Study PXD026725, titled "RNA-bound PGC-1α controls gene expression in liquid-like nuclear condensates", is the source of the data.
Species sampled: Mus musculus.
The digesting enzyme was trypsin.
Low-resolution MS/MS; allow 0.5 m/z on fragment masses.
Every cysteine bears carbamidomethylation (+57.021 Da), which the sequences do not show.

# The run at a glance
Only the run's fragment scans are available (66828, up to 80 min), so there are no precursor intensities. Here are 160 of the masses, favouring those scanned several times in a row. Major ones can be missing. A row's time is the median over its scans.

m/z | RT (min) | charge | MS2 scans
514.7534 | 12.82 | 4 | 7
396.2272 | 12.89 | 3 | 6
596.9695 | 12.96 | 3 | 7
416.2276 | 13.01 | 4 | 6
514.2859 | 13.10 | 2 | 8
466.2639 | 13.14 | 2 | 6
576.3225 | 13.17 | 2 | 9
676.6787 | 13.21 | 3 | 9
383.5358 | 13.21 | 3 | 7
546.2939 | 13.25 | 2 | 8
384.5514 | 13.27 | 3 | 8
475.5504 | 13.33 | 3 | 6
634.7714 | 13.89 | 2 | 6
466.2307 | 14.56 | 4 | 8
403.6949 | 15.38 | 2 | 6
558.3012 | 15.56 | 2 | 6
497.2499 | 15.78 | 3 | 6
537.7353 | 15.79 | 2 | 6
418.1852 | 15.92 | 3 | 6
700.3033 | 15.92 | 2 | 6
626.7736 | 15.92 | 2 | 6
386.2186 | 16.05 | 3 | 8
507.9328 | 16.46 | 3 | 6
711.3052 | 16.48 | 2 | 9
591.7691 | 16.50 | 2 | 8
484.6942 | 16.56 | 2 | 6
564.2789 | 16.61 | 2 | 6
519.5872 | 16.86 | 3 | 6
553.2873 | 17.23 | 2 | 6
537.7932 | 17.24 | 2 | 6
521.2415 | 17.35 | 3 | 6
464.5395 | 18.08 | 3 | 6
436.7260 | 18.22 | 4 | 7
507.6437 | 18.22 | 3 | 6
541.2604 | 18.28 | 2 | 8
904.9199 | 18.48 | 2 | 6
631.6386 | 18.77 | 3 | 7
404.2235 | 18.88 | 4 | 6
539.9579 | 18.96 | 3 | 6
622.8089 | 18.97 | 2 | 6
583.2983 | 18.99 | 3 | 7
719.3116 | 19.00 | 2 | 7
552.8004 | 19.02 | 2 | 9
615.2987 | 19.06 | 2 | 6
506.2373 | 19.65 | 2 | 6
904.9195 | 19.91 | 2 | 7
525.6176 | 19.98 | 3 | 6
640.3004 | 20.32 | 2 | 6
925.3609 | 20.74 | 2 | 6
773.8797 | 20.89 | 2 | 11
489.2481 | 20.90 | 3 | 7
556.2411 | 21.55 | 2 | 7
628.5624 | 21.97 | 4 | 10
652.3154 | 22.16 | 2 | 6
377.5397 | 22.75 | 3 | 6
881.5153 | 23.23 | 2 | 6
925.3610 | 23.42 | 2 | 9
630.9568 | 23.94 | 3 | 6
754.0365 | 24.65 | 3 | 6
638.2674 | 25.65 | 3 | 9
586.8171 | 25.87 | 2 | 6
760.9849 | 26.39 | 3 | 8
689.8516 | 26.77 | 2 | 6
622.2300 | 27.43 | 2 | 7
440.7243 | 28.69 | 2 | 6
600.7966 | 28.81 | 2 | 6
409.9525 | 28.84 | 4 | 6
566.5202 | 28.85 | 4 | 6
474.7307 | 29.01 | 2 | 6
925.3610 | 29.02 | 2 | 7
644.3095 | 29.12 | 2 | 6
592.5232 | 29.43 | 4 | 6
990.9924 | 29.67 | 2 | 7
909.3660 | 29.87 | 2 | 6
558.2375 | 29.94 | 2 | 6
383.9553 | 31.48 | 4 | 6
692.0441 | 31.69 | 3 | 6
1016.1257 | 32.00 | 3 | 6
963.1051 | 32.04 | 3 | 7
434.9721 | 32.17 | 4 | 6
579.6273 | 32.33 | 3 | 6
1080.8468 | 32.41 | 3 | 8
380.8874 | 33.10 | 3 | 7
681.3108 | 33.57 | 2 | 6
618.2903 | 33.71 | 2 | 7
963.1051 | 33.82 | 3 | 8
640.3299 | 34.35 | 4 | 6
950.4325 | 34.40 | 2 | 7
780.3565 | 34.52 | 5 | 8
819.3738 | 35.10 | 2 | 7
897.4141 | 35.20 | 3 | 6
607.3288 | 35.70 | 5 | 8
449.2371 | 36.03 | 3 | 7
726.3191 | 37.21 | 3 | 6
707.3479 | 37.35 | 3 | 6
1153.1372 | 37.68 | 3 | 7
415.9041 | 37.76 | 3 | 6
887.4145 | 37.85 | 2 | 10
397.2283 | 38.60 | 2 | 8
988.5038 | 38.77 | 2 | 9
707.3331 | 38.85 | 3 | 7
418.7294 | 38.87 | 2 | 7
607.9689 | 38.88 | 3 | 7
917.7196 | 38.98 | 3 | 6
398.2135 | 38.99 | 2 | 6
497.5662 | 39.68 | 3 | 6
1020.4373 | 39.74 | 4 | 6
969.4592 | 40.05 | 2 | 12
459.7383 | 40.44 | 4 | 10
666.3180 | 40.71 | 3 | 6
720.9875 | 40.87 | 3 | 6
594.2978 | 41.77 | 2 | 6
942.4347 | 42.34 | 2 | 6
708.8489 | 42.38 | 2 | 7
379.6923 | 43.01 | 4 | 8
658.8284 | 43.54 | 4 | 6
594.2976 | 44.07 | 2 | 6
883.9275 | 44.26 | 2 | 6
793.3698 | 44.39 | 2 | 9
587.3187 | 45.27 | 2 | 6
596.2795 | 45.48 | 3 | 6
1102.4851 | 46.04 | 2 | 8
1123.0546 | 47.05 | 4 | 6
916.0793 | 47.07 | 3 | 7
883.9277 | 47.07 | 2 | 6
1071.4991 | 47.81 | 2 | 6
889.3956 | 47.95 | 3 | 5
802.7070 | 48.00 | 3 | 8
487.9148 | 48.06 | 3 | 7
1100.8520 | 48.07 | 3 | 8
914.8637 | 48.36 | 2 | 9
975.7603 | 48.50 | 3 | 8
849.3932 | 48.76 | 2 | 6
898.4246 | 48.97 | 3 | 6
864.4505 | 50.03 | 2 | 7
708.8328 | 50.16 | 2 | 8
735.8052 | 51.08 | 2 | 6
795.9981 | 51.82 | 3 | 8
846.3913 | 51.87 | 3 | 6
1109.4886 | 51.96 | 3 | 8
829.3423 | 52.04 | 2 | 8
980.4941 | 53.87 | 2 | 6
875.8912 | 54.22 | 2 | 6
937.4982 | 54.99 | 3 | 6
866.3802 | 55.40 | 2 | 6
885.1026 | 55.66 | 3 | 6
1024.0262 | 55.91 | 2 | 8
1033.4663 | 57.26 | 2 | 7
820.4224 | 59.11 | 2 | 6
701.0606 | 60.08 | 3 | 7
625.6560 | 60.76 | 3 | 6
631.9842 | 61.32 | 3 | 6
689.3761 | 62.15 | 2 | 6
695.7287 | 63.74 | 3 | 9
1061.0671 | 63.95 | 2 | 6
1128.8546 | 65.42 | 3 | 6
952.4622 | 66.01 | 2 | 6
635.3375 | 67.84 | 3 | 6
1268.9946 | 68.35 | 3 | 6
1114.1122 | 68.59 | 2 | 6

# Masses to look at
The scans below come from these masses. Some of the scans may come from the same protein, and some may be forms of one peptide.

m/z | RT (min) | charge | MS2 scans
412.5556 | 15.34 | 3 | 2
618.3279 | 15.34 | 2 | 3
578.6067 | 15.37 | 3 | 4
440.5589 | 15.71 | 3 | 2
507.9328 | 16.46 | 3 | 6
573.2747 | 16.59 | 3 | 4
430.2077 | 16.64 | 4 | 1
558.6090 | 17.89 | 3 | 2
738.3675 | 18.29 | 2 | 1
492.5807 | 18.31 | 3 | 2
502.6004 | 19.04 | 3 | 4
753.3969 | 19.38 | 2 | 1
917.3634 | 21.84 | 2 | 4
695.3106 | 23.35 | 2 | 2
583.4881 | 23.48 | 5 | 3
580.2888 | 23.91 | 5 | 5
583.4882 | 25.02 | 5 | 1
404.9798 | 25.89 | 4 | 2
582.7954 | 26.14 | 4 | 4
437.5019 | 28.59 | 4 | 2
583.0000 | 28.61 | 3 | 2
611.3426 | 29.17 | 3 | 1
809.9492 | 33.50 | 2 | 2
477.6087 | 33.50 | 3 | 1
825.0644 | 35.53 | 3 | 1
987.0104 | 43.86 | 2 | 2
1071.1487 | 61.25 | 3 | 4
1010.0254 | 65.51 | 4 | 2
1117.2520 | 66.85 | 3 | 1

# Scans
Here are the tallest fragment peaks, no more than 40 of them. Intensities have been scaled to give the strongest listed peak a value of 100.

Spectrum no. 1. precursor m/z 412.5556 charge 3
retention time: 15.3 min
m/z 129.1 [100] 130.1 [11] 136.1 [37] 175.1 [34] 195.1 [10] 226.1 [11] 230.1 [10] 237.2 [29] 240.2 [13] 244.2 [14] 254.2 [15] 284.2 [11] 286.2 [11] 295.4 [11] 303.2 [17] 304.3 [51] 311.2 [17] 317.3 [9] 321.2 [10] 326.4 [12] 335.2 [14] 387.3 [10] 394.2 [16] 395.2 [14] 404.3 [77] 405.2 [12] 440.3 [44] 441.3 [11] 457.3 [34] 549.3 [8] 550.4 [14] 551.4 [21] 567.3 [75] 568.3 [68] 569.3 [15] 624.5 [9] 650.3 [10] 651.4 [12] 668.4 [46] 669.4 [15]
Candidate peptides:
  RPGEKTYTQR: very strong, 99%
Marked peaks:
ion	m/z
a1+	129.1
imm Y	136.1
y1+	175.1
a2+	226.1
b2-NH3+	237.2
b2+	254.2
y2-NH3+	286.2
y2+	303.2
b3+	311.2
y3-NH3+	387.3
y3+	404.3
y3+ isotope	405.2
b4+	440.3
b4+ isotope	441.3
y4-H2O+	549.3
b5-H2O+ or y4-NH3+	550.4
y4+	567.3
b6-H2O+ or y5-NH3+	651.4
y5+	668.4

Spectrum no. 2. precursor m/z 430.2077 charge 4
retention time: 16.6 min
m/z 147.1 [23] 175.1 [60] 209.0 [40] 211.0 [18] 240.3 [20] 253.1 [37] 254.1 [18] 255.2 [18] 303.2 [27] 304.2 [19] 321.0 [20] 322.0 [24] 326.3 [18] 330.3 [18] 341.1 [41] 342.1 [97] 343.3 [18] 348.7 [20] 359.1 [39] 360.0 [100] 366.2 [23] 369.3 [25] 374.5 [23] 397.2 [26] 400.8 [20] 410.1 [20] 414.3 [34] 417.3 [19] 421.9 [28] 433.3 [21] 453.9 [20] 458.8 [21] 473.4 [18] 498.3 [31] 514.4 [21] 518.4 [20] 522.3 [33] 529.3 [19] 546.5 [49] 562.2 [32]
Candidate peptides:
  RM(ox)EELHSQEMQKR: strong, 90%
  RMEELHSQEM(ox)QKR: very weak, 5%
The site of the modification is ambiguous.
Marked peaks, assuming the first:
ion	m/z
y1+	175.1
y2+	303.2
y7++	453.9
b8++	514.4
y8++	522.3
b4+ or y4+	562.2

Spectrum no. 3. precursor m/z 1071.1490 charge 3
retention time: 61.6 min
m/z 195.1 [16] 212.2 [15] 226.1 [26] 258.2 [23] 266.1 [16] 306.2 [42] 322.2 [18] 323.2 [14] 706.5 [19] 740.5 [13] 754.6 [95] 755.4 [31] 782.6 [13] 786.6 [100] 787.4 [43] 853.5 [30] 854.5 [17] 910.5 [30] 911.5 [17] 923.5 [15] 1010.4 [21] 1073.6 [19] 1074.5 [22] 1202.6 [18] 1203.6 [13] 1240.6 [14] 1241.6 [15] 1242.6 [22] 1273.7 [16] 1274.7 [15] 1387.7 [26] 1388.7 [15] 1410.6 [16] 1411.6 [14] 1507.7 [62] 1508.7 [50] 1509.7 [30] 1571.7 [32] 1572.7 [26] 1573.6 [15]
Candidate peptides:
  FPPLGGGGGIGYEANPGVPPATMSGSM(ox)MGSDMR: weak, 40%
  FPPLGGGGGIGYEANPGVPPATMSGSMM(ox)GSDMR: weak, 40%
The site of the modification is ambiguous.
Marked peaks, assuming the first:
ion	m/z
y2+	306.2
b9+	740.5
y15++	786.6
b10+	853.5
b10+ isotope	854.5
b11+	910.5
b11+ isotope	911.5
b12+	1073.6
y10+	1074.5
b13+	1202.6
b13+ isotope	1203.6
b14+	1273.7
b14+ isotope	1274.7
b15+	1387.7
b15+ isotope	1388.7
y15+	1571.7
y15+ isotope	1572.7

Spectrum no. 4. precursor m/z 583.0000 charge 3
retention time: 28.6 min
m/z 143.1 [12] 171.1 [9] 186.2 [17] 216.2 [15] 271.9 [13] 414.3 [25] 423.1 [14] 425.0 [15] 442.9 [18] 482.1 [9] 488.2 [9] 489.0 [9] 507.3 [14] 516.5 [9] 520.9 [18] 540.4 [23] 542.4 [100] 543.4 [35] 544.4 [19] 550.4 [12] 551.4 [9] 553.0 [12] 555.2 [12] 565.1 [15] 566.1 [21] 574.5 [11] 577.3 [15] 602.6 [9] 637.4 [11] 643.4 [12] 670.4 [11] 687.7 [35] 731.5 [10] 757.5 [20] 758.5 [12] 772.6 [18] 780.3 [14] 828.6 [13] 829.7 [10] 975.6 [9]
Candidate peptides:
  STGKGIVEFASKPAARK: very strong, 99%
Marked peaks:
ion	m/z
b2-H2O+	171.1
b5++	216.2
y5++	271.9
y9++	488.2
y5+	542.4
y5+ isotope	543.4
y10++	553.0
parent-H2O+++	577.3
y11++	602.6
y6+	670.4
y13++ or b14++	687.7
y7+	757.5
y7+ isotope	758.5
b8+	772.6
y15++	780.3
y8+	828.6
y9+	975.6

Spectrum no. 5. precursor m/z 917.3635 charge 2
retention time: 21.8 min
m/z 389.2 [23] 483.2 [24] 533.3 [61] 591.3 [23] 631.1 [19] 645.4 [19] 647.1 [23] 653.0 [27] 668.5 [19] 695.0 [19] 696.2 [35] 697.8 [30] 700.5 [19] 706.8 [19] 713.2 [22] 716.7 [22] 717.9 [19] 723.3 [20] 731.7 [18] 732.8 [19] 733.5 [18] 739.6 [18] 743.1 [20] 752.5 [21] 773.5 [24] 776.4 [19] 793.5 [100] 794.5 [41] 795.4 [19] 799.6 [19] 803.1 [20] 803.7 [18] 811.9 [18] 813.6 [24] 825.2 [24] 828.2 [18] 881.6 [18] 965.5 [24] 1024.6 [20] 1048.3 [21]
Candidate peptides:
  MGGGGTM(ox)NM(ox)GDPYGSGGQK: weak, 50%
  M(ox)GGGGTMNM(ox)GDPYGSGGQK: very weak, 25%
  M(ox)GGGGTM(ox)NMGDPYGSGGQK: very weak, 15%
The site of the modification is ambiguous.
Marked peaks, assuming the first:
ion	m/z
y4+	389.2
y6+	533.3
y7+	696.2
y8-NH3+	776.4
y8+	793.5
y8+ isotope	794.5
y10+	965.5

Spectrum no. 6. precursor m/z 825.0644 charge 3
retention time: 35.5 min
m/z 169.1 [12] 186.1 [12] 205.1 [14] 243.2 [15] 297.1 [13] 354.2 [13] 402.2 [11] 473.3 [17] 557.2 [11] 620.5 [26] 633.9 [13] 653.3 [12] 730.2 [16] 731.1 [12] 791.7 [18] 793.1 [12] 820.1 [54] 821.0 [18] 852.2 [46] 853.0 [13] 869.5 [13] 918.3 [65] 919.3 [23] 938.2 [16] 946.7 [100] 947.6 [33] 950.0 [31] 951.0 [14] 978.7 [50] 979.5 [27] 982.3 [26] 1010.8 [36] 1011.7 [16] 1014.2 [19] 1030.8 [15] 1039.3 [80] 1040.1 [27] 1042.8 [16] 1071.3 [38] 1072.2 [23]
Candidate peptides: none found

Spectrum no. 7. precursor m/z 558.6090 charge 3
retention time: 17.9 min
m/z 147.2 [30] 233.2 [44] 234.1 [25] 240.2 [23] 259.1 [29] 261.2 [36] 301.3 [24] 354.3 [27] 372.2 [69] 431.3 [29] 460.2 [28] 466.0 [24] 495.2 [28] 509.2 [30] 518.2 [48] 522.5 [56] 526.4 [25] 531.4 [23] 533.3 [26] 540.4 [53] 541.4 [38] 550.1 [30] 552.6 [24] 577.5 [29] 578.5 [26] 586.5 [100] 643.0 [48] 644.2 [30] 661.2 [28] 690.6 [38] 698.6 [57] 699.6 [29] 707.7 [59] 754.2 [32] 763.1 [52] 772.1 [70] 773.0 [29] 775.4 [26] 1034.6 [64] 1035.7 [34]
Candidate peptides:
  MEELHSQEMQKRK: very strong, 99%
Marked peaks:
ion	m/z
y1+	147.2
a2+	233.2
b2+	261.2
b3-H2O+	372.2
y3+	431.3
y8++	518.2
y9-H2O++	577.5
y9++	586.5
y10++	643.0
y5+	690.6
y11++	707.7
y12++	772.1
y8+	1034.6
y8+ isotope	1035.7

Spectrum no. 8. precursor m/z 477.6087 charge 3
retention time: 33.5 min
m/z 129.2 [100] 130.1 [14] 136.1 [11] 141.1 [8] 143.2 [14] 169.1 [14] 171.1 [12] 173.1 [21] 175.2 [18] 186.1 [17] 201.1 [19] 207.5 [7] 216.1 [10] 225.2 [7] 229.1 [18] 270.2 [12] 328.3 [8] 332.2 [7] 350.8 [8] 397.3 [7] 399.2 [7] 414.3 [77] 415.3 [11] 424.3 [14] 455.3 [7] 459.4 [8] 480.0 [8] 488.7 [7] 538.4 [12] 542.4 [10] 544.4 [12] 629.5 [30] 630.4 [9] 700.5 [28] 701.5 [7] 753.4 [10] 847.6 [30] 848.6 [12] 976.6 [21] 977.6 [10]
Candidate peptides:
  GKGIVEFASKPAAR: very strong, 99%
Marked peaks:
ion	m/z
b2-NH3+	169.1
y1+	175.2
b2+	186.1
b3-H2O+	225.2
a4+	328.3
y7++	350.8
y4+	414.3
y4+ isotope	415.3
y8++	424.3
b5+	455.3
y9-H2O++	480.0
y9++	488.7
y10++	538.4
y5+	542.4
y6+	629.5
y6+ isotope	630.4
y7+	700.5
y7+ isotope	701.5
y8+	847.6
y8+ isotope	848.6
y9+	976.6
y9+ isotope	977.6

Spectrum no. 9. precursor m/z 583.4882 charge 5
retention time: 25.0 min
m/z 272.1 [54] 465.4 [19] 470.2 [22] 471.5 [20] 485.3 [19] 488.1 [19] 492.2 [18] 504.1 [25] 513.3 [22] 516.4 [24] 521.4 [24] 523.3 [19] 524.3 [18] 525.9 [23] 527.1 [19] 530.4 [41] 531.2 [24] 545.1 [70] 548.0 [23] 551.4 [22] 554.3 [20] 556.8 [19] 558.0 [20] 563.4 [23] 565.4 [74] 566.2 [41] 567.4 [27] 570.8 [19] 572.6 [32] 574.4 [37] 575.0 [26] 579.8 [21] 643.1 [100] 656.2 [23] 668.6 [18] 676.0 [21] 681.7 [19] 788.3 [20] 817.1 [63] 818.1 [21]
Candidate peptides:
  M(ox)PGGPKPGGGPGM(ox)GAPGGHPKPPHRGGGEPR: weak, 60%
Marked peaks:
ion	m/z
y2+	272.1
b12++	504.1
y10++	530.4
y16+++	545.1
y6-H2O+	554.3
y12++	643.1
y16++	817.1

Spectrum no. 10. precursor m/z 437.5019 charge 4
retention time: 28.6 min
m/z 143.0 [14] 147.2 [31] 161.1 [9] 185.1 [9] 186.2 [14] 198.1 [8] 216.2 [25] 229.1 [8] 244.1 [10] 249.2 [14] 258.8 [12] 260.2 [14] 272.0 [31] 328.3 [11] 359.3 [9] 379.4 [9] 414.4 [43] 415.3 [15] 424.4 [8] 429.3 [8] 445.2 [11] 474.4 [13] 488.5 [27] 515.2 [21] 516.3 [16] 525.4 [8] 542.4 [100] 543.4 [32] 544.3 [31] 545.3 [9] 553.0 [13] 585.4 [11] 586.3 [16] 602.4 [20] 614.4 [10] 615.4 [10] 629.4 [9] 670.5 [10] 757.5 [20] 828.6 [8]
Same neutral mass as scan 4, in a different charge state and at about the same time. The peaks in common include that scan's b5++, y5+, y6+, y7+, y8+, y9++, y10++ and y11++.
Candidate peptides:
  STGKGIVEFASKPAARK: very strong, 99%
Marked peaks:
ion	m/z
y1+	147.2
a2+	161.1
b5++	216.2
y7++	379.4
y4+	445.2
y9++	488.5
y5-NH3+	525.4
y5+	542.4
y5+ isotope	543.4
y10++	553.0
y11++	602.4
y6+	670.5
y7+	757.5
y8+	828.6

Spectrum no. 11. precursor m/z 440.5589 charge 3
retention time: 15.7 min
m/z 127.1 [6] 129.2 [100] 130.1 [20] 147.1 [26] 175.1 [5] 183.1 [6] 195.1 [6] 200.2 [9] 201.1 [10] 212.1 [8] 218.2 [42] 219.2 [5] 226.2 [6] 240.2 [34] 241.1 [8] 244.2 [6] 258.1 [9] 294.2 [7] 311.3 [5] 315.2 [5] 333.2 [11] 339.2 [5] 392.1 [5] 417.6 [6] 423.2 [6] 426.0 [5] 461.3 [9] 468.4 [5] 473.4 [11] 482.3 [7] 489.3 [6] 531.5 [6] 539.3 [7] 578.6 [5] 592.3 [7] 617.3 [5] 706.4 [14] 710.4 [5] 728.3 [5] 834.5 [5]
Candidate peptides:
  EQVEKNMKDAK: very strong, 99%
Marked peaks:
ion	m/z
y1-H2O+	129.2
y1+	147.1
y2-H2O+	200.2
y2-NH3+	201.1
y2+	218.2
b2-H2O+	240.2
b2+	258.1
y3-H2O+	315.2
y3+	333.2
b3-H2O+	339.2
y4+	461.3
y8-H2O++	473.4
y8++	482.3
y5+	592.3
y6+	706.4
b6-H2O+	710.4
b6+	728.3
y7+	834.5

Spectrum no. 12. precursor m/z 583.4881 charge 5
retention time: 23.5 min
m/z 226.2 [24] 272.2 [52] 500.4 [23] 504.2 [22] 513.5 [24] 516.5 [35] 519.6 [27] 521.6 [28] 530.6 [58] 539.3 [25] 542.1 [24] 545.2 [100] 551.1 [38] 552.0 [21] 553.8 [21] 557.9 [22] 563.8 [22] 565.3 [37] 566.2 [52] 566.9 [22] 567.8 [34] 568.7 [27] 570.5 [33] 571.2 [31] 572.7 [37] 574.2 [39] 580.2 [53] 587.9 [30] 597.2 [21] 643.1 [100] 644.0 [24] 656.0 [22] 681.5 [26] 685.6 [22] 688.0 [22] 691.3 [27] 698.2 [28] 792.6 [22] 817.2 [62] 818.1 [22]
Candidate peptides:
  M(ox)PGGPKPGGGPGM(ox)GAPGGHPKPPHRGGGEPR: strong, 90%
Marked peaks:
ion	m/z
y2+	272.2
y10++	530.6
y16+++	545.2
y6+	572.7
parent-H2O^5	580.2
y18+++	587.9
y12++	643.1
y20+++	656.0
b7+	681.5
y16++	817.2

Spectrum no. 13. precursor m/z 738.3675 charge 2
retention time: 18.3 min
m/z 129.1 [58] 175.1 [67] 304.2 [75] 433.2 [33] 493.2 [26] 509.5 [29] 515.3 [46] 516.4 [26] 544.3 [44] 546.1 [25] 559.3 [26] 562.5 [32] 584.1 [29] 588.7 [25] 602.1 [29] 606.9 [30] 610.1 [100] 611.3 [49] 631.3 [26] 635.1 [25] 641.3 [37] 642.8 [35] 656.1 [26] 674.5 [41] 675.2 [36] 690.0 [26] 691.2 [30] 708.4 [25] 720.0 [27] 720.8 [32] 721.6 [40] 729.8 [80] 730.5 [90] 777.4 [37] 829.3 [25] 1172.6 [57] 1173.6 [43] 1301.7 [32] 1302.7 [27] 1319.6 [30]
Candidate peptides:
  KEMQLRQEEER: very strong, 99%
Marked peaks:
ion	m/z
y1+	175.1
y2+	304.2
y3+	433.2
y8++	544.3
y4+	562.5
y9++	610.1
y10++	674.5
parent-H2O++	729.8
y6-NH3+	829.3
b9+	1172.6
b9+ isotope	1173.6
b10+	1301.7
b10+ isotope	1302.7

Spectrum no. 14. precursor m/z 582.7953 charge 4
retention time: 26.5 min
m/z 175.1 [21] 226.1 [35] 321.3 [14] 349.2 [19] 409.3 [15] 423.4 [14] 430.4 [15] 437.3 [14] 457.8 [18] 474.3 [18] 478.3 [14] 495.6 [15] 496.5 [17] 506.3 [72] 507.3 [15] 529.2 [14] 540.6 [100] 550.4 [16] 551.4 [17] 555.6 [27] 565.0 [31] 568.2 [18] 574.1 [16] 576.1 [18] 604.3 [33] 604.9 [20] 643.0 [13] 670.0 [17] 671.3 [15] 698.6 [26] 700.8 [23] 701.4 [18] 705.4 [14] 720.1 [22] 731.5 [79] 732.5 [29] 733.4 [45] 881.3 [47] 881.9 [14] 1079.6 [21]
Candidate peptides:
  MPGGPKPGGGPGMGAPGGHPKPPHR: very strong, 99%
Marked peaks:
ion	m/z
y1+	175.1
y3+	409.3
b12++	495.6
y4+	506.3
y4+ isotope	507.3
y10++	540.6
b6-H2O+	550.4
b6-NH3+	551.4
y18+++	555.6
b6+	568.2
y12++	604.3
y13++	670.0
y14++	698.6
y23+++	700.8
b8-NH3+	705.4
y6+	731.5
y6+ isotope	732.5
y24+++	733.4
y19++	881.3
y10+	1079.6

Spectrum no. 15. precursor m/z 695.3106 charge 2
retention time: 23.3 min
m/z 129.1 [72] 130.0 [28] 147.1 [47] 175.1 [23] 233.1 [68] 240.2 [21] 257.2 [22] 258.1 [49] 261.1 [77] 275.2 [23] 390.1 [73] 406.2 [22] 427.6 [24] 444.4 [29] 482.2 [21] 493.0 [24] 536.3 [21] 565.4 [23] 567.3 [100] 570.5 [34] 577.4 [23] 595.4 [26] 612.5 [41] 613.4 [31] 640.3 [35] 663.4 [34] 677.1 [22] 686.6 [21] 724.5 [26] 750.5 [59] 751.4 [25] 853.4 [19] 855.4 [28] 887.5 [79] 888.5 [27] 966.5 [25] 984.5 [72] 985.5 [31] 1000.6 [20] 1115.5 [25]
Against scan 7, the neutral mass is about 284.20 Da lighter. The peaks in common include scan 7's b2+ and y1+. Moved by the same mass, divided by the ion's charge: scan 7's y5+ to 406.2 (y3+ here), y8+ to 750.5 (y6+ here), y9++ to 444.4 (y7++ here), y11++ to 565.4 (y9++ here).
Candidate peptides:
  MEELHSQEMQK: very strong, 99%
Marked peaks:
ion	m/z
y1-H2O+	129.1
y1+	147.1
a2+	233.1
y2-H2O+	257.2
y2-NH3+	258.1
b2+	261.1
y2+	275.2
b3+	390.1
y3+	406.2
y7++	444.4
b8++	493.0
y9++	565.4
b5+	640.3
y5+	663.4
parent-H2O++	686.6
y6+	750.5
y6+ isotope	751.4
b7+	855.4
y7+	887.5
y7+ isotope	888.5
b8-H2O+	966.5
b8+	984.5
b8+ isotope	985.5
y8+	1000.6
b9+	1115.5

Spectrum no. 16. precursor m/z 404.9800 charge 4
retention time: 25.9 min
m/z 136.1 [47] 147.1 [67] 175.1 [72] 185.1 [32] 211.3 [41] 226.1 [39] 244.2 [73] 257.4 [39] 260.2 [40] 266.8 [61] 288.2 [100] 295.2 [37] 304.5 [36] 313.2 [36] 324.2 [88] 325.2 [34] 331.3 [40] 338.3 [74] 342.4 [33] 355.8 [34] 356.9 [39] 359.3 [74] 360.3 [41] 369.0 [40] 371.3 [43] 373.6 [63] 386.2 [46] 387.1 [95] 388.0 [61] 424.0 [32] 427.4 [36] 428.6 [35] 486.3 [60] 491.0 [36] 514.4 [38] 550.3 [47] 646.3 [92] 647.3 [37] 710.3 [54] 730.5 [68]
Candidate peptides:
  VGNRIPHLSEGPKGR: very strong, 99%
Marked peaks:
ion	m/z
y1+	175.1
b4+	427.4
y9++	491.0
y5+	514.4
y7+	730.5

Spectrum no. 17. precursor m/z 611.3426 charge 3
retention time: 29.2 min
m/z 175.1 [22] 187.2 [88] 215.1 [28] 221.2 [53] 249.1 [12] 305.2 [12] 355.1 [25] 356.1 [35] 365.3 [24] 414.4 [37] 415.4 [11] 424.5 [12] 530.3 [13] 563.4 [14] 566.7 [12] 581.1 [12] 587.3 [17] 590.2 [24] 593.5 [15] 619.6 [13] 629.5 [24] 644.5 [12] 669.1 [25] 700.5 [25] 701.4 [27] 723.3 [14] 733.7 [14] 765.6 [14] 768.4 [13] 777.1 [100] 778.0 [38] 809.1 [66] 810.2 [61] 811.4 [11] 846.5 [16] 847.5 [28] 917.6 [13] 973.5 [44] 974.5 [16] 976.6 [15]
Compared with scan 8, this peptide measures about 401.20 Da heavier. The peaks in common include scan 8's y1+, y4+, y6+, y7+, y8+, y8++ and y9+. Moved by the same mass: scan 8's b2+ to 587.3 (b6+ here).
Candidate peptides:
  GRSTGKGIVEFASKPAAR: very strong, 99%
Marked peaks:
ion	m/z
y1+	175.1
y4+	414.4
y4+ isotope	415.4
y8++	424.5
b11++	566.7
b6+	587.3
b12-H2O++	593.5
y6+	629.5
b7+	644.5
y7+	700.5
y8+	847.5
y9+	976.6

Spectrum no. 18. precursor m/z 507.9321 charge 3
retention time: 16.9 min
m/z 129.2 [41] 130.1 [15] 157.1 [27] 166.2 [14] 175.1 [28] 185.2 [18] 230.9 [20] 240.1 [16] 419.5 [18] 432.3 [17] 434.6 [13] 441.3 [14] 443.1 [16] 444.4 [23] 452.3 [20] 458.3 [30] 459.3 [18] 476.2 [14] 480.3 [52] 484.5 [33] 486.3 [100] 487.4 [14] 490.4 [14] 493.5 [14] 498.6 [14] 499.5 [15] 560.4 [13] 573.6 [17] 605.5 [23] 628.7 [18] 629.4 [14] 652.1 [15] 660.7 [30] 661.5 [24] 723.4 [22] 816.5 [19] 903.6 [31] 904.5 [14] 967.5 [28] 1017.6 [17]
Candidate peptides:
  LAQKNPM(ox)YQKER: very strong, 99%
Marked peaks:
ion	m/z
a2+ or y1-H2O+	157.1
y1+	175.1
b2+	185.2
y3+	432.3
b4+	441.3
y7++	484.5
y4+	560.4
y9++	605.5
y5+	723.4
y7+	967.5

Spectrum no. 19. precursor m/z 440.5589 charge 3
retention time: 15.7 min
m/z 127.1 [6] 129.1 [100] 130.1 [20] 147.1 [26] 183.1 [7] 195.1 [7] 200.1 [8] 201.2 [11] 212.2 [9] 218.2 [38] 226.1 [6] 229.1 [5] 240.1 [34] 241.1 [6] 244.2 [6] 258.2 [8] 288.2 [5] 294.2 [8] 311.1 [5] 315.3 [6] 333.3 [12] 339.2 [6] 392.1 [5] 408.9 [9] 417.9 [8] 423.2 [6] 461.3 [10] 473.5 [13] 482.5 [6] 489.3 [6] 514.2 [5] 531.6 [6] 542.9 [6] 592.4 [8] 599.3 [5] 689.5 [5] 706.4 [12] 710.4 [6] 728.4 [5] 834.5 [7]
The same precursor as scan 11 and at about the same time. The peaks in common include that scan's y1+, y2+, y3+, y4+, y5+, y6+, y7+ and y8++.
Candidate peptides:
  EQVEKNMKDAK: very strong, 99%
Marked peaks:
ion	m/z
y1-H2O+	129.1
y1+	147.1
y2-H2O+	200.1
y2-NH3+	201.2
y2+	218.2
b2-H2O+	240.1
b2+	258.2
y3-H2O+	315.3
y3+	333.3
b3-H2O+	339.2
y7-H2O++	408.9
y7++	417.9
y4+	461.3
y8-H2O++	473.5
y8++	482.5
b9-H2O++	542.9
y5+	592.4
y6+	706.4
b6-H2O+	710.4
b6+	728.4
y7+	834.5

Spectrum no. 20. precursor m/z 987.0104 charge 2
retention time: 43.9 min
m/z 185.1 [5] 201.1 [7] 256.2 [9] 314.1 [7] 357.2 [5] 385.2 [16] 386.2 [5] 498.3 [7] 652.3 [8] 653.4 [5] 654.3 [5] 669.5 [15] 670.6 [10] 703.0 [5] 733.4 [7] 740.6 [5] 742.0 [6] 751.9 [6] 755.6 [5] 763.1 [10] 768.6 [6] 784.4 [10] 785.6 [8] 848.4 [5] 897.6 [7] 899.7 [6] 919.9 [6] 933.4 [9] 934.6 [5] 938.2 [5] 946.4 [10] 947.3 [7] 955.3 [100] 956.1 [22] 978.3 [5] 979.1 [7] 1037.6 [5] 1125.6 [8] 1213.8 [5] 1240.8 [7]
Candidate peptides:
  ALAEIAKAELDDTPM(ox)RGR: very strong, 99%
Marked peaks:
ion	m/z
b2+	185.1
b3+	256.2
a4+	357.2
b4+	385.2
b4+ isotope	386.2
b5+	498.3
a7+	669.5
y12++	703.0
y6+	733.4
a8+	740.6
b8+	768.6
b15-H2O++	784.4
y7+	848.4
b9+	897.6
y8-NH3+	946.4
y8-NH3+ isotope	947.3
parent-H2O++	978.3
b11+	1125.6
b12+	1240.8

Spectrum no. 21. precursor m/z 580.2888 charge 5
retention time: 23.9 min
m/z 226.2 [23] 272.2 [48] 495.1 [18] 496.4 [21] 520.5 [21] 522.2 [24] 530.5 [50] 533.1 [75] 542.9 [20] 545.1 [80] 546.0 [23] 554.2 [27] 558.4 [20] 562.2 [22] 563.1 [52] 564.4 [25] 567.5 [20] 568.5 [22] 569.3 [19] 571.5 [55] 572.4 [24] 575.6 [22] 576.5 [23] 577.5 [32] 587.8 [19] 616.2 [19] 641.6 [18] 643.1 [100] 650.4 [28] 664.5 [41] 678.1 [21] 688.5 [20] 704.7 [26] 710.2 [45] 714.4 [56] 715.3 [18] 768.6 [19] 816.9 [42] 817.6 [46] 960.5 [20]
Compared with scan 12, this peptide measures about 16.00 Da lighter. The peaks in common include scan 12's y2+, y10++, y12++, y16++ and y16+++.
Candidate peptides:
  MPGGPKPGGGPGM(ox)GAPGGHPKPPHRGGGEPR: weak, 55%
  M(ox)PGGPKPGGGPGMGAPGGHPKPPHRGGGEPR: very weak, 35%
The site of the modification is ambiguous.
Marked peaks, assuming the first:
ion	m/z
y2+	272.2
y10++	530.5
y16+++	545.1
b6+	568.5
y12++	643.1
y15++	768.6
y16++	816.9

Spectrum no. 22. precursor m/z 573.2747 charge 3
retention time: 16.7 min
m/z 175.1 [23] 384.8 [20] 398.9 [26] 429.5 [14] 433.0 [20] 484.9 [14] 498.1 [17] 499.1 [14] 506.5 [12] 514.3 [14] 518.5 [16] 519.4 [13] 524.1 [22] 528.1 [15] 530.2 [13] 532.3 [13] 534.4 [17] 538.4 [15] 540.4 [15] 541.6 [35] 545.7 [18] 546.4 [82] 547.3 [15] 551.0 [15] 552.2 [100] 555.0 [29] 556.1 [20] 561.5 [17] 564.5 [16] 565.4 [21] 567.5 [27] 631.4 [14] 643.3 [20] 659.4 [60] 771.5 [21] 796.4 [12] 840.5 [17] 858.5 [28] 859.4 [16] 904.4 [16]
Candidate peptides:
  RMEELHSQEM(ox)QKR: strong, 90%
Marked peaks:
ion	m/z
y1+	175.1
b6++	398.9
b8++	506.5
b4+	546.4
b4+ isotope	547.3
parent-H2O+++	567.5
a5+	631.4
b5+	659.4
b6+	796.4

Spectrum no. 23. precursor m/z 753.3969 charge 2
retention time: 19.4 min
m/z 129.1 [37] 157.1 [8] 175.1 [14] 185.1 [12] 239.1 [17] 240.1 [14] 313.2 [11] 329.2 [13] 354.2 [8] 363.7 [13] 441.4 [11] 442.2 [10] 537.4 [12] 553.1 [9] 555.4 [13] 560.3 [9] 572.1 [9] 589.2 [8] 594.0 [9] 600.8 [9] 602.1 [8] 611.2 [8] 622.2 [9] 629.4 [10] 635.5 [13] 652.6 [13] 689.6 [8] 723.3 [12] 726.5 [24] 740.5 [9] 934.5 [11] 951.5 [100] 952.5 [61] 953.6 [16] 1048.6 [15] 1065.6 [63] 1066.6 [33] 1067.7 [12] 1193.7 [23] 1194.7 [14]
Against scan 18, the neutral mass is about 16.00 Da lighter. The peaks in common include that scan's b2+, b4+, y1+, y4+ and y5+. Shifted by that mass: that scan's y7+ to 951.5.
Candidate peptides:
  LAQKNPMYQKER: very strong, 99%
Marked peaks:
ion	m/z
y1+	175.1
b2+	185.1
b3+	313.2
b4+	441.4
b5-H2O+	537.4
b5+	555.4
y4+	560.3
b6-NH3+	635.5
y5+	723.3
y7-NH3+	934.5
y7+	951.5
y7+ isotope	952.5
y8-NH3+	1048.6
y8+	1065.6
y8+ isotope	1066.6
y9+	1193.7
y9+ isotope	1194.7

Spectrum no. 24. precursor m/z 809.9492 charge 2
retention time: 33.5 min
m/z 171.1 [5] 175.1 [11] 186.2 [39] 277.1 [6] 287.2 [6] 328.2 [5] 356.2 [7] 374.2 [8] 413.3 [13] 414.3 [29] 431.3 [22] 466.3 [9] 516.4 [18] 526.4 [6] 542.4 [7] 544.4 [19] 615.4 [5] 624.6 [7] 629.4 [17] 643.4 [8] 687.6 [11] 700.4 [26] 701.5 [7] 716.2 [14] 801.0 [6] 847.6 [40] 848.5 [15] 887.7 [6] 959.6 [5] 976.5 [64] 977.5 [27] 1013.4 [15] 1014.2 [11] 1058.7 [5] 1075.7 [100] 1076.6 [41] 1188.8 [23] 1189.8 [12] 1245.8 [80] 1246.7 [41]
Compared with scan 4, this peptide measures about 128.09 Da lighter. Moved by the same mass, divided by the ion's charge: that scan's y6+ to 542.4 (y5+ here), y7+ to 629.4 (y6+ here), y8+ to 700.4 (y7+ here), y9+ to 847.6 (y8+ here), y15++ to 716.2 (y14++ here).
Candidate peptides:
  STGKGIVEFASKPAAR: very strong, 99%
Marked peaks:
ion	m/z
b2-H2O+	171.1
y1+	175.1
b4-H2O+	356.2
b4+	374.2
b5-H2O+	413.3
y4+ or b5-NH3+	414.3
b5+	431.3
a6+	516.4
b6-H2O+	526.4
y5+	542.4
b6+	544.4
a7+	615.4
y6+	629.4
b7+	643.4
y13++ or b14++	687.6
y7+	700.4
y7+ isotope	701.5
y14++	716.2
parent-H2O++	801.0
y8+	847.6
y8+ isotope	848.5
y9-NH3+	959.6
y9+	976.5
y9+ isotope	977.5
y10-NH3+	1058.7
y10+	1075.7
y10+ isotope	1076.6
y11+	1188.8
y11+ isotope	1189.8
y12+	1245.8
y12+ isotope	1246.7

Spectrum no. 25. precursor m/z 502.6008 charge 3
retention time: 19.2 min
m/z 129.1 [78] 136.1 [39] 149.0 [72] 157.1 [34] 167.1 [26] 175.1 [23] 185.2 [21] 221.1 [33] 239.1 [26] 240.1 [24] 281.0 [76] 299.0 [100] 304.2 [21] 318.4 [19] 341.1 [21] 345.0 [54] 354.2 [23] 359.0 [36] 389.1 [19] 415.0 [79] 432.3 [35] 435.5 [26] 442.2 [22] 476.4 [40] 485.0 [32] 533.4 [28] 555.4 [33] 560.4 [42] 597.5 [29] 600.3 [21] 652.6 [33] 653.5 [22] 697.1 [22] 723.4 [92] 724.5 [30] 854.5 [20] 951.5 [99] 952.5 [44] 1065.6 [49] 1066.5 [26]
Same neutral mass as scan 23, in a different charge state and at about the same time. Recurring here: that scan's b2+, b5+, y1+, y4+, y5+, y7+ and y8+.
Candidate peptides:
  LAQKNPMYQKER: very strong, 99%
Marked peaks:
ion	m/z
imm Y	136.1
a2+ or y1-H2O+	157.1
y1+	175.1
b2+	185.2
b4++	221.1
y2+	304.2
y3+	432.3
y7++	476.4
y8++	533.4
b5+	555.4
y4+	560.4
y9++	597.5
b6+ or y10-H2O++	652.6
y11++	697.1
y5+	723.4
y5+ isotope	724.5
y6+	854.5
y7+	951.5
y7+ isotope	952.5
y8+	1065.6
y8+ isotope	1066.5

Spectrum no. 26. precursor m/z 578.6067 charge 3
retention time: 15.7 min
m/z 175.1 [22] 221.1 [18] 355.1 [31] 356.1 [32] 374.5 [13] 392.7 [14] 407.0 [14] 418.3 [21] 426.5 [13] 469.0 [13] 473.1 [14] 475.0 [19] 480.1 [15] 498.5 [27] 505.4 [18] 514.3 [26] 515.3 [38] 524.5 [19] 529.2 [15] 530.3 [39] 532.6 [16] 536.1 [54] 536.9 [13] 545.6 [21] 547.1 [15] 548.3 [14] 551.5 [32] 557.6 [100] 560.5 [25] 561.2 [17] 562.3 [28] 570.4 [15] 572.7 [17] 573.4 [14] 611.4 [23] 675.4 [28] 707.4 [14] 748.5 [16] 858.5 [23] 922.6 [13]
Relative to scan 22, this peptide measures about 16.00 Da heavier. The peaks in common include scan 22's y1+. Moved by the same mass, divided by the ion's charge: scan 22's b4+ to 562.3, b5+ to 675.4, b6++ to 407.0, b8++ to 514.3.
Candidate peptides:
  RM(ox)EELHSQEM(ox)QKR: very strong, 99%
Marked peaks:
ion	m/z
y1+	175.1
b6++	407.0
y6++	418.3
b8-H2O++	505.4
b8++	514.3
y8++	530.3
b4+	562.3
parent-H2O+++	572.7
b5+	675.4
y5+	707.4
y7+	922.6

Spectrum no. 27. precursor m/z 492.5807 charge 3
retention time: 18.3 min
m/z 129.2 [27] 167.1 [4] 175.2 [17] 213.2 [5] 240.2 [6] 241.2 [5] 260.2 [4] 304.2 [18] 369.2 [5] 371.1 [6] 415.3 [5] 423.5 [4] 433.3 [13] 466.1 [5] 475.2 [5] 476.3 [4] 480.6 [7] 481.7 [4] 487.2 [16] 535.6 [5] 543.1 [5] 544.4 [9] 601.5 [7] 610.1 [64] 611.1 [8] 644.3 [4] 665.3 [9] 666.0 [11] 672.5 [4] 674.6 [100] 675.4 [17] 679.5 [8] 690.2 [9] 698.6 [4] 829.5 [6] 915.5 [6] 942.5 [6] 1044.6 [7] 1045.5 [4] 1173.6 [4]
Same neutral mass as scan 13, at another charge and at about the same time. The peaks in common include scan 13's y1+, y2+, y3+, y8++, y9++ and y10++.
Candidate peptides:
  KEMQLRQEEER: very strong, 99%
Marked peaks:
ion	m/z
y1+	175.2
b2-H2O+	240.2
y2+	304.2
b3-H2O+	371.1
y3+	433.3
y7++	480.6
y8++	544.4
y9++	610.1
y10-H2O++	665.3
y10++	674.6
y5+	690.2
y6-NH3+	829.5
y7-NH3+	942.5

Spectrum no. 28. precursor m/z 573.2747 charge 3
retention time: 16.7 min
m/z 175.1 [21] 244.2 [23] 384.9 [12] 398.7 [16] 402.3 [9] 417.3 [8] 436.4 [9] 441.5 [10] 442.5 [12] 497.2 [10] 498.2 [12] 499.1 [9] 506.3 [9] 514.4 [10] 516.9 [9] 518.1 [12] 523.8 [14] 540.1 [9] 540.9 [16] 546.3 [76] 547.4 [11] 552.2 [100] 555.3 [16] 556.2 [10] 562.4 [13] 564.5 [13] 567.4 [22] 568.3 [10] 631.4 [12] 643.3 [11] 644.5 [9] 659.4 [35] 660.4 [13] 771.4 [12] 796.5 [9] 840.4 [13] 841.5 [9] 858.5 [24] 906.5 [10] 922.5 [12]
Same precursor as scan 22 and at about the same time. Recurring here: scan 22's b4+, b5+, b6+, b6++, b8++ and y1+.
Candidate peptides:
  RMEELHSQEM(ox)QKR: very strong, 99%
Marked peaks:
ion	m/z
y1+	175.1
b6++	398.7
b3+	417.3
b7++	442.5
b8++	506.3
b4+	546.3
b4+ isotope	547.4
parent-H2O+++	567.4
a5+	631.4
b5+	659.4
b5+ isotope	660.4
b6+	796.5
y7+	922.5

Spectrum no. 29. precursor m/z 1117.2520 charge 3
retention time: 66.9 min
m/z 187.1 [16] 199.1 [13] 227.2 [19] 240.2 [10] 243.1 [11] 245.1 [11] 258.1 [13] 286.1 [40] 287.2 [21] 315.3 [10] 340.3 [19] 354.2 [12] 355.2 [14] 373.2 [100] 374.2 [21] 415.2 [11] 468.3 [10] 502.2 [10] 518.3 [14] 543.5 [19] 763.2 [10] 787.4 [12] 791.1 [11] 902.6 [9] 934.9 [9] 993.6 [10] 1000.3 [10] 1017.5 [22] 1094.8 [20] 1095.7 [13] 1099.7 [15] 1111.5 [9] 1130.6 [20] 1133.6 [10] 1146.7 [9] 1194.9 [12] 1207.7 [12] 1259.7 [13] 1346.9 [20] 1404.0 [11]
Candidate peptides:
  EGVFLLTTTPRPVIVEPLEQLDDEDGLPEK: strong, 90%
Marked peaks:
ion	m/z
b2+	187.1
a3+ or y2-H2O+	258.1
b3+	286.1
y3-H2O+	355.2
y3+	373.2
y3+ isotope	374.2
b4-H2O+	415.2
y4-H2O+	468.3
a5+	518.3
y5+	543.5
b14++	763.2
y7+	787.4
y9+	1017.5
parent-H2O+++	1111.5
y10+	1130.6
y21++	1194.9
b24++	1346.9

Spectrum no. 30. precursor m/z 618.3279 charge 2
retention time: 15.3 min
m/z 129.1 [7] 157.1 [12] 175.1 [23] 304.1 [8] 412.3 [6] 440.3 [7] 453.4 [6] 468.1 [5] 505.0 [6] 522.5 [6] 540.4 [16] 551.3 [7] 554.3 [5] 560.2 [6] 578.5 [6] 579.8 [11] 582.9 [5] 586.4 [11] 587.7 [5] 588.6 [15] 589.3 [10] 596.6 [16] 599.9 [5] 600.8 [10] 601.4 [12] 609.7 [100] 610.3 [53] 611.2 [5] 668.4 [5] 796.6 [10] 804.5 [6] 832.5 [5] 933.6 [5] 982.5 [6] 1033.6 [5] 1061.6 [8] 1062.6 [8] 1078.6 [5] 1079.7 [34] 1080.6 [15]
The same neutral mass as scan 1, at another charge and at about the same time. Recurring here: scan 1's b4+, y1+ and y5+.
Candidate peptides:
  RPGEKTYTQR: very strong, 99%
Marked peaks:
ion	m/z
a1+	129.1
y1+	175.1
a4+	412.3
b4+	440.3
y9++ or a5+	540.4
b5-NH3+	551.3
parent-H2O++	609.7
y5+	668.4
y6+	796.6
a7+	804.5
b7+	832.5
b8+	933.6
y8+	982.5
a9+	1033.6
b9+	1061.6
y9+	1079.7
y9+ isotope	1080.6

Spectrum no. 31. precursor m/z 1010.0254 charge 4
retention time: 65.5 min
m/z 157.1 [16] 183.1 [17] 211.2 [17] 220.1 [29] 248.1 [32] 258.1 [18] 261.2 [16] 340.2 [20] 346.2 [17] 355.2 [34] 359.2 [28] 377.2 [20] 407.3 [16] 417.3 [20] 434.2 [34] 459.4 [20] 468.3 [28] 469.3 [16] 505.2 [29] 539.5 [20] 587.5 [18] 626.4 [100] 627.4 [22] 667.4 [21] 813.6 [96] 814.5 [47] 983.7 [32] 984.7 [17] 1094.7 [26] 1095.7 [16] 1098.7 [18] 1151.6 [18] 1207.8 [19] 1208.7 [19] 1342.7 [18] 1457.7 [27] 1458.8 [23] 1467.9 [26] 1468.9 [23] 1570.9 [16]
Candidate peptides:
  CSEGVFLLTTTPRPVIVEPLEQLDDEDGLPEKLAQK: strong, 90%
Marked peaks:
ion	m/z
a2+	220.1
b2+	248.1
y2-NH3+ or b5-H2O++	258.1
y3+	346.2
b3-H2O+	359.2
b3+	377.2
y7++	407.3
b4+	434.2
y4+	459.4
a5+	505.2
y5+	587.5
y7+	813.6
y7+ isotope	814.5
y9+	983.7
y9+ isotope	984.7
y10+	1098.7
y12+	1342.7
y13+	1457.7
y13+ isotope	1458.8
y14+	1570.9

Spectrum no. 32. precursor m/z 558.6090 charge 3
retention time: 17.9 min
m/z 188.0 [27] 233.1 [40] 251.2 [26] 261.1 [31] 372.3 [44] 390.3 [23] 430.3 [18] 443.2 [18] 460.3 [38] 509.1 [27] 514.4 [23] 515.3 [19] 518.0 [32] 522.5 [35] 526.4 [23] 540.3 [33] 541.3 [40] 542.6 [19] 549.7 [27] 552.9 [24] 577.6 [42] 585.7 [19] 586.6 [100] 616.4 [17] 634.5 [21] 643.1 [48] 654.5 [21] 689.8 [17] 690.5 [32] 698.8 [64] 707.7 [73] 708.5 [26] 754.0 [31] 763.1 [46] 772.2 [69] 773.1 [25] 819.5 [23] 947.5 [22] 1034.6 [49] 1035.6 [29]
Same precursor as scan 7 and at about the same time. Recurring here: that scan's b2+, y5+, y8+, y8++, y9++, y10++, y11++ and y12++.
Candidate peptides:
  MEELHSQEMQKRK: very strong, 99%
Marked peaks:
ion	m/z
a2+	233.1
b2+	261.1
b3+	390.3
y8++	518.0
y4-H2O+	541.3
parent-H2O+++	552.9
y9++	586.6
y10++	643.1
y5+	690.5
y11++	707.7
y12++	772.2
y6+	819.5
y7+	947.5
y8+	1034.6
y8+ isotope	1035.6

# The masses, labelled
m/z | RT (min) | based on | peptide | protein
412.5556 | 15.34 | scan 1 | RPGEKTYTQR | Sfpq
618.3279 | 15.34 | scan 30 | RPGEKTYTQR | Sfpq
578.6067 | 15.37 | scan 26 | RM(ox)EELHSQEM(ox)QKR | Sfpq
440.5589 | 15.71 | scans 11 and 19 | EQVEKNMKDAK | Sfpq
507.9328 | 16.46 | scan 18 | LAQKNPM(ox)YQKER | Sfpq
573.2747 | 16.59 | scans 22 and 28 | RMEELHSQEM(ox)QKR | Sfpq
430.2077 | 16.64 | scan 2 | RM(ox)EELHSQEMQKR (site uncertain) | Sfpq
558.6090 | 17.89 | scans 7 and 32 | MEELHSQEMQKRK | Sfpq
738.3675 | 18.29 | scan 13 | KEMQLRQEEER | Sfpq
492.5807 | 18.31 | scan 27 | KEMQLRQEEER | Sfpq
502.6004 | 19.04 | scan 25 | LAQKNPMYQKER | Sfpq
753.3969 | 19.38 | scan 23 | LAQKNPMYQKER | Sfpq
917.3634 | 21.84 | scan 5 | MGGGGTM(ox)NM(ox)GDPYGSGGQK (site uncertain) | Sfpq
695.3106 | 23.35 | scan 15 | MEELHSQEMQK | Sfpq
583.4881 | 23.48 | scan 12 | M(ox)PGGPKPGGGPGM(ox)GAPGGHPKPPHRGGGEPR | Sfpq
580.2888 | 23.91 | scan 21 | MPGGPKPGGGPGM(ox)GAPGGHPKPPHRGGGEPR (site uncertain) | Sfpq
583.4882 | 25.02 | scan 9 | M(ox)PGGPKPGGGPGM(ox)GAPGGHPKPPHRGGGEPR (uncertain) | Sfpq, if the peptide is right
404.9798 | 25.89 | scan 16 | VGNRIPHLSEGPKGR | Acbd5
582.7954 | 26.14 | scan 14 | MPGGPKPGGGPGMGAPGGHPKPPHR | Sfpq
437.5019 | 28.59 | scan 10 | STGKGIVEFASKPAARK | Sfpq
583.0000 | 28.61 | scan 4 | STGKGIVEFASKPAARK | Sfpq
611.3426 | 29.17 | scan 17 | GRSTGKGIVEFASKPAAR | Sfpq
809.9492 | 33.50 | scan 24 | STGKGIVEFASKPAAR | Sfpq
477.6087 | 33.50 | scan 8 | GKGIVEFASKPAAR | Sfpq
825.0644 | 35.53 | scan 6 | unknown | -
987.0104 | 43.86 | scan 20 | ALAEIAKAELDDTPM(ox)RGR | Sfpq
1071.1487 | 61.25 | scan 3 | FPPLGGGGGIGYEANPGVPPATMSGSM(ox)MGSDMR (only a guess) | Sfpq, if the peptide is right
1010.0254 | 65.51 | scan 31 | CSEGVFLLTTTPRPVIVEPLEQLDDEDGLPEKLAQK | Sfpq
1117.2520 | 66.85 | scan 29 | EGVFLLTTTPRPVIVEPLEQLDDEDGLPEK | Sfpq

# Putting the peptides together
- Scans 1, 2, 4, 5, 7, 8, 10, 11, 12, 13, 14, 15, 17, 18, 19, 20, 21, 22, 23, 24, 25, 26, 27, 28, 29, 30, 31 and 32: 17 peptides of Splicing factor, proline- and glutamine-rich (Sfpq, Q8VIJ6). These scans cover residues 204-234, 279-288, 335-352, 400-418, 423-466, 498-508, 540-563 and 604-622 of its 699 residues. Scans 3 and 9 may belong here too.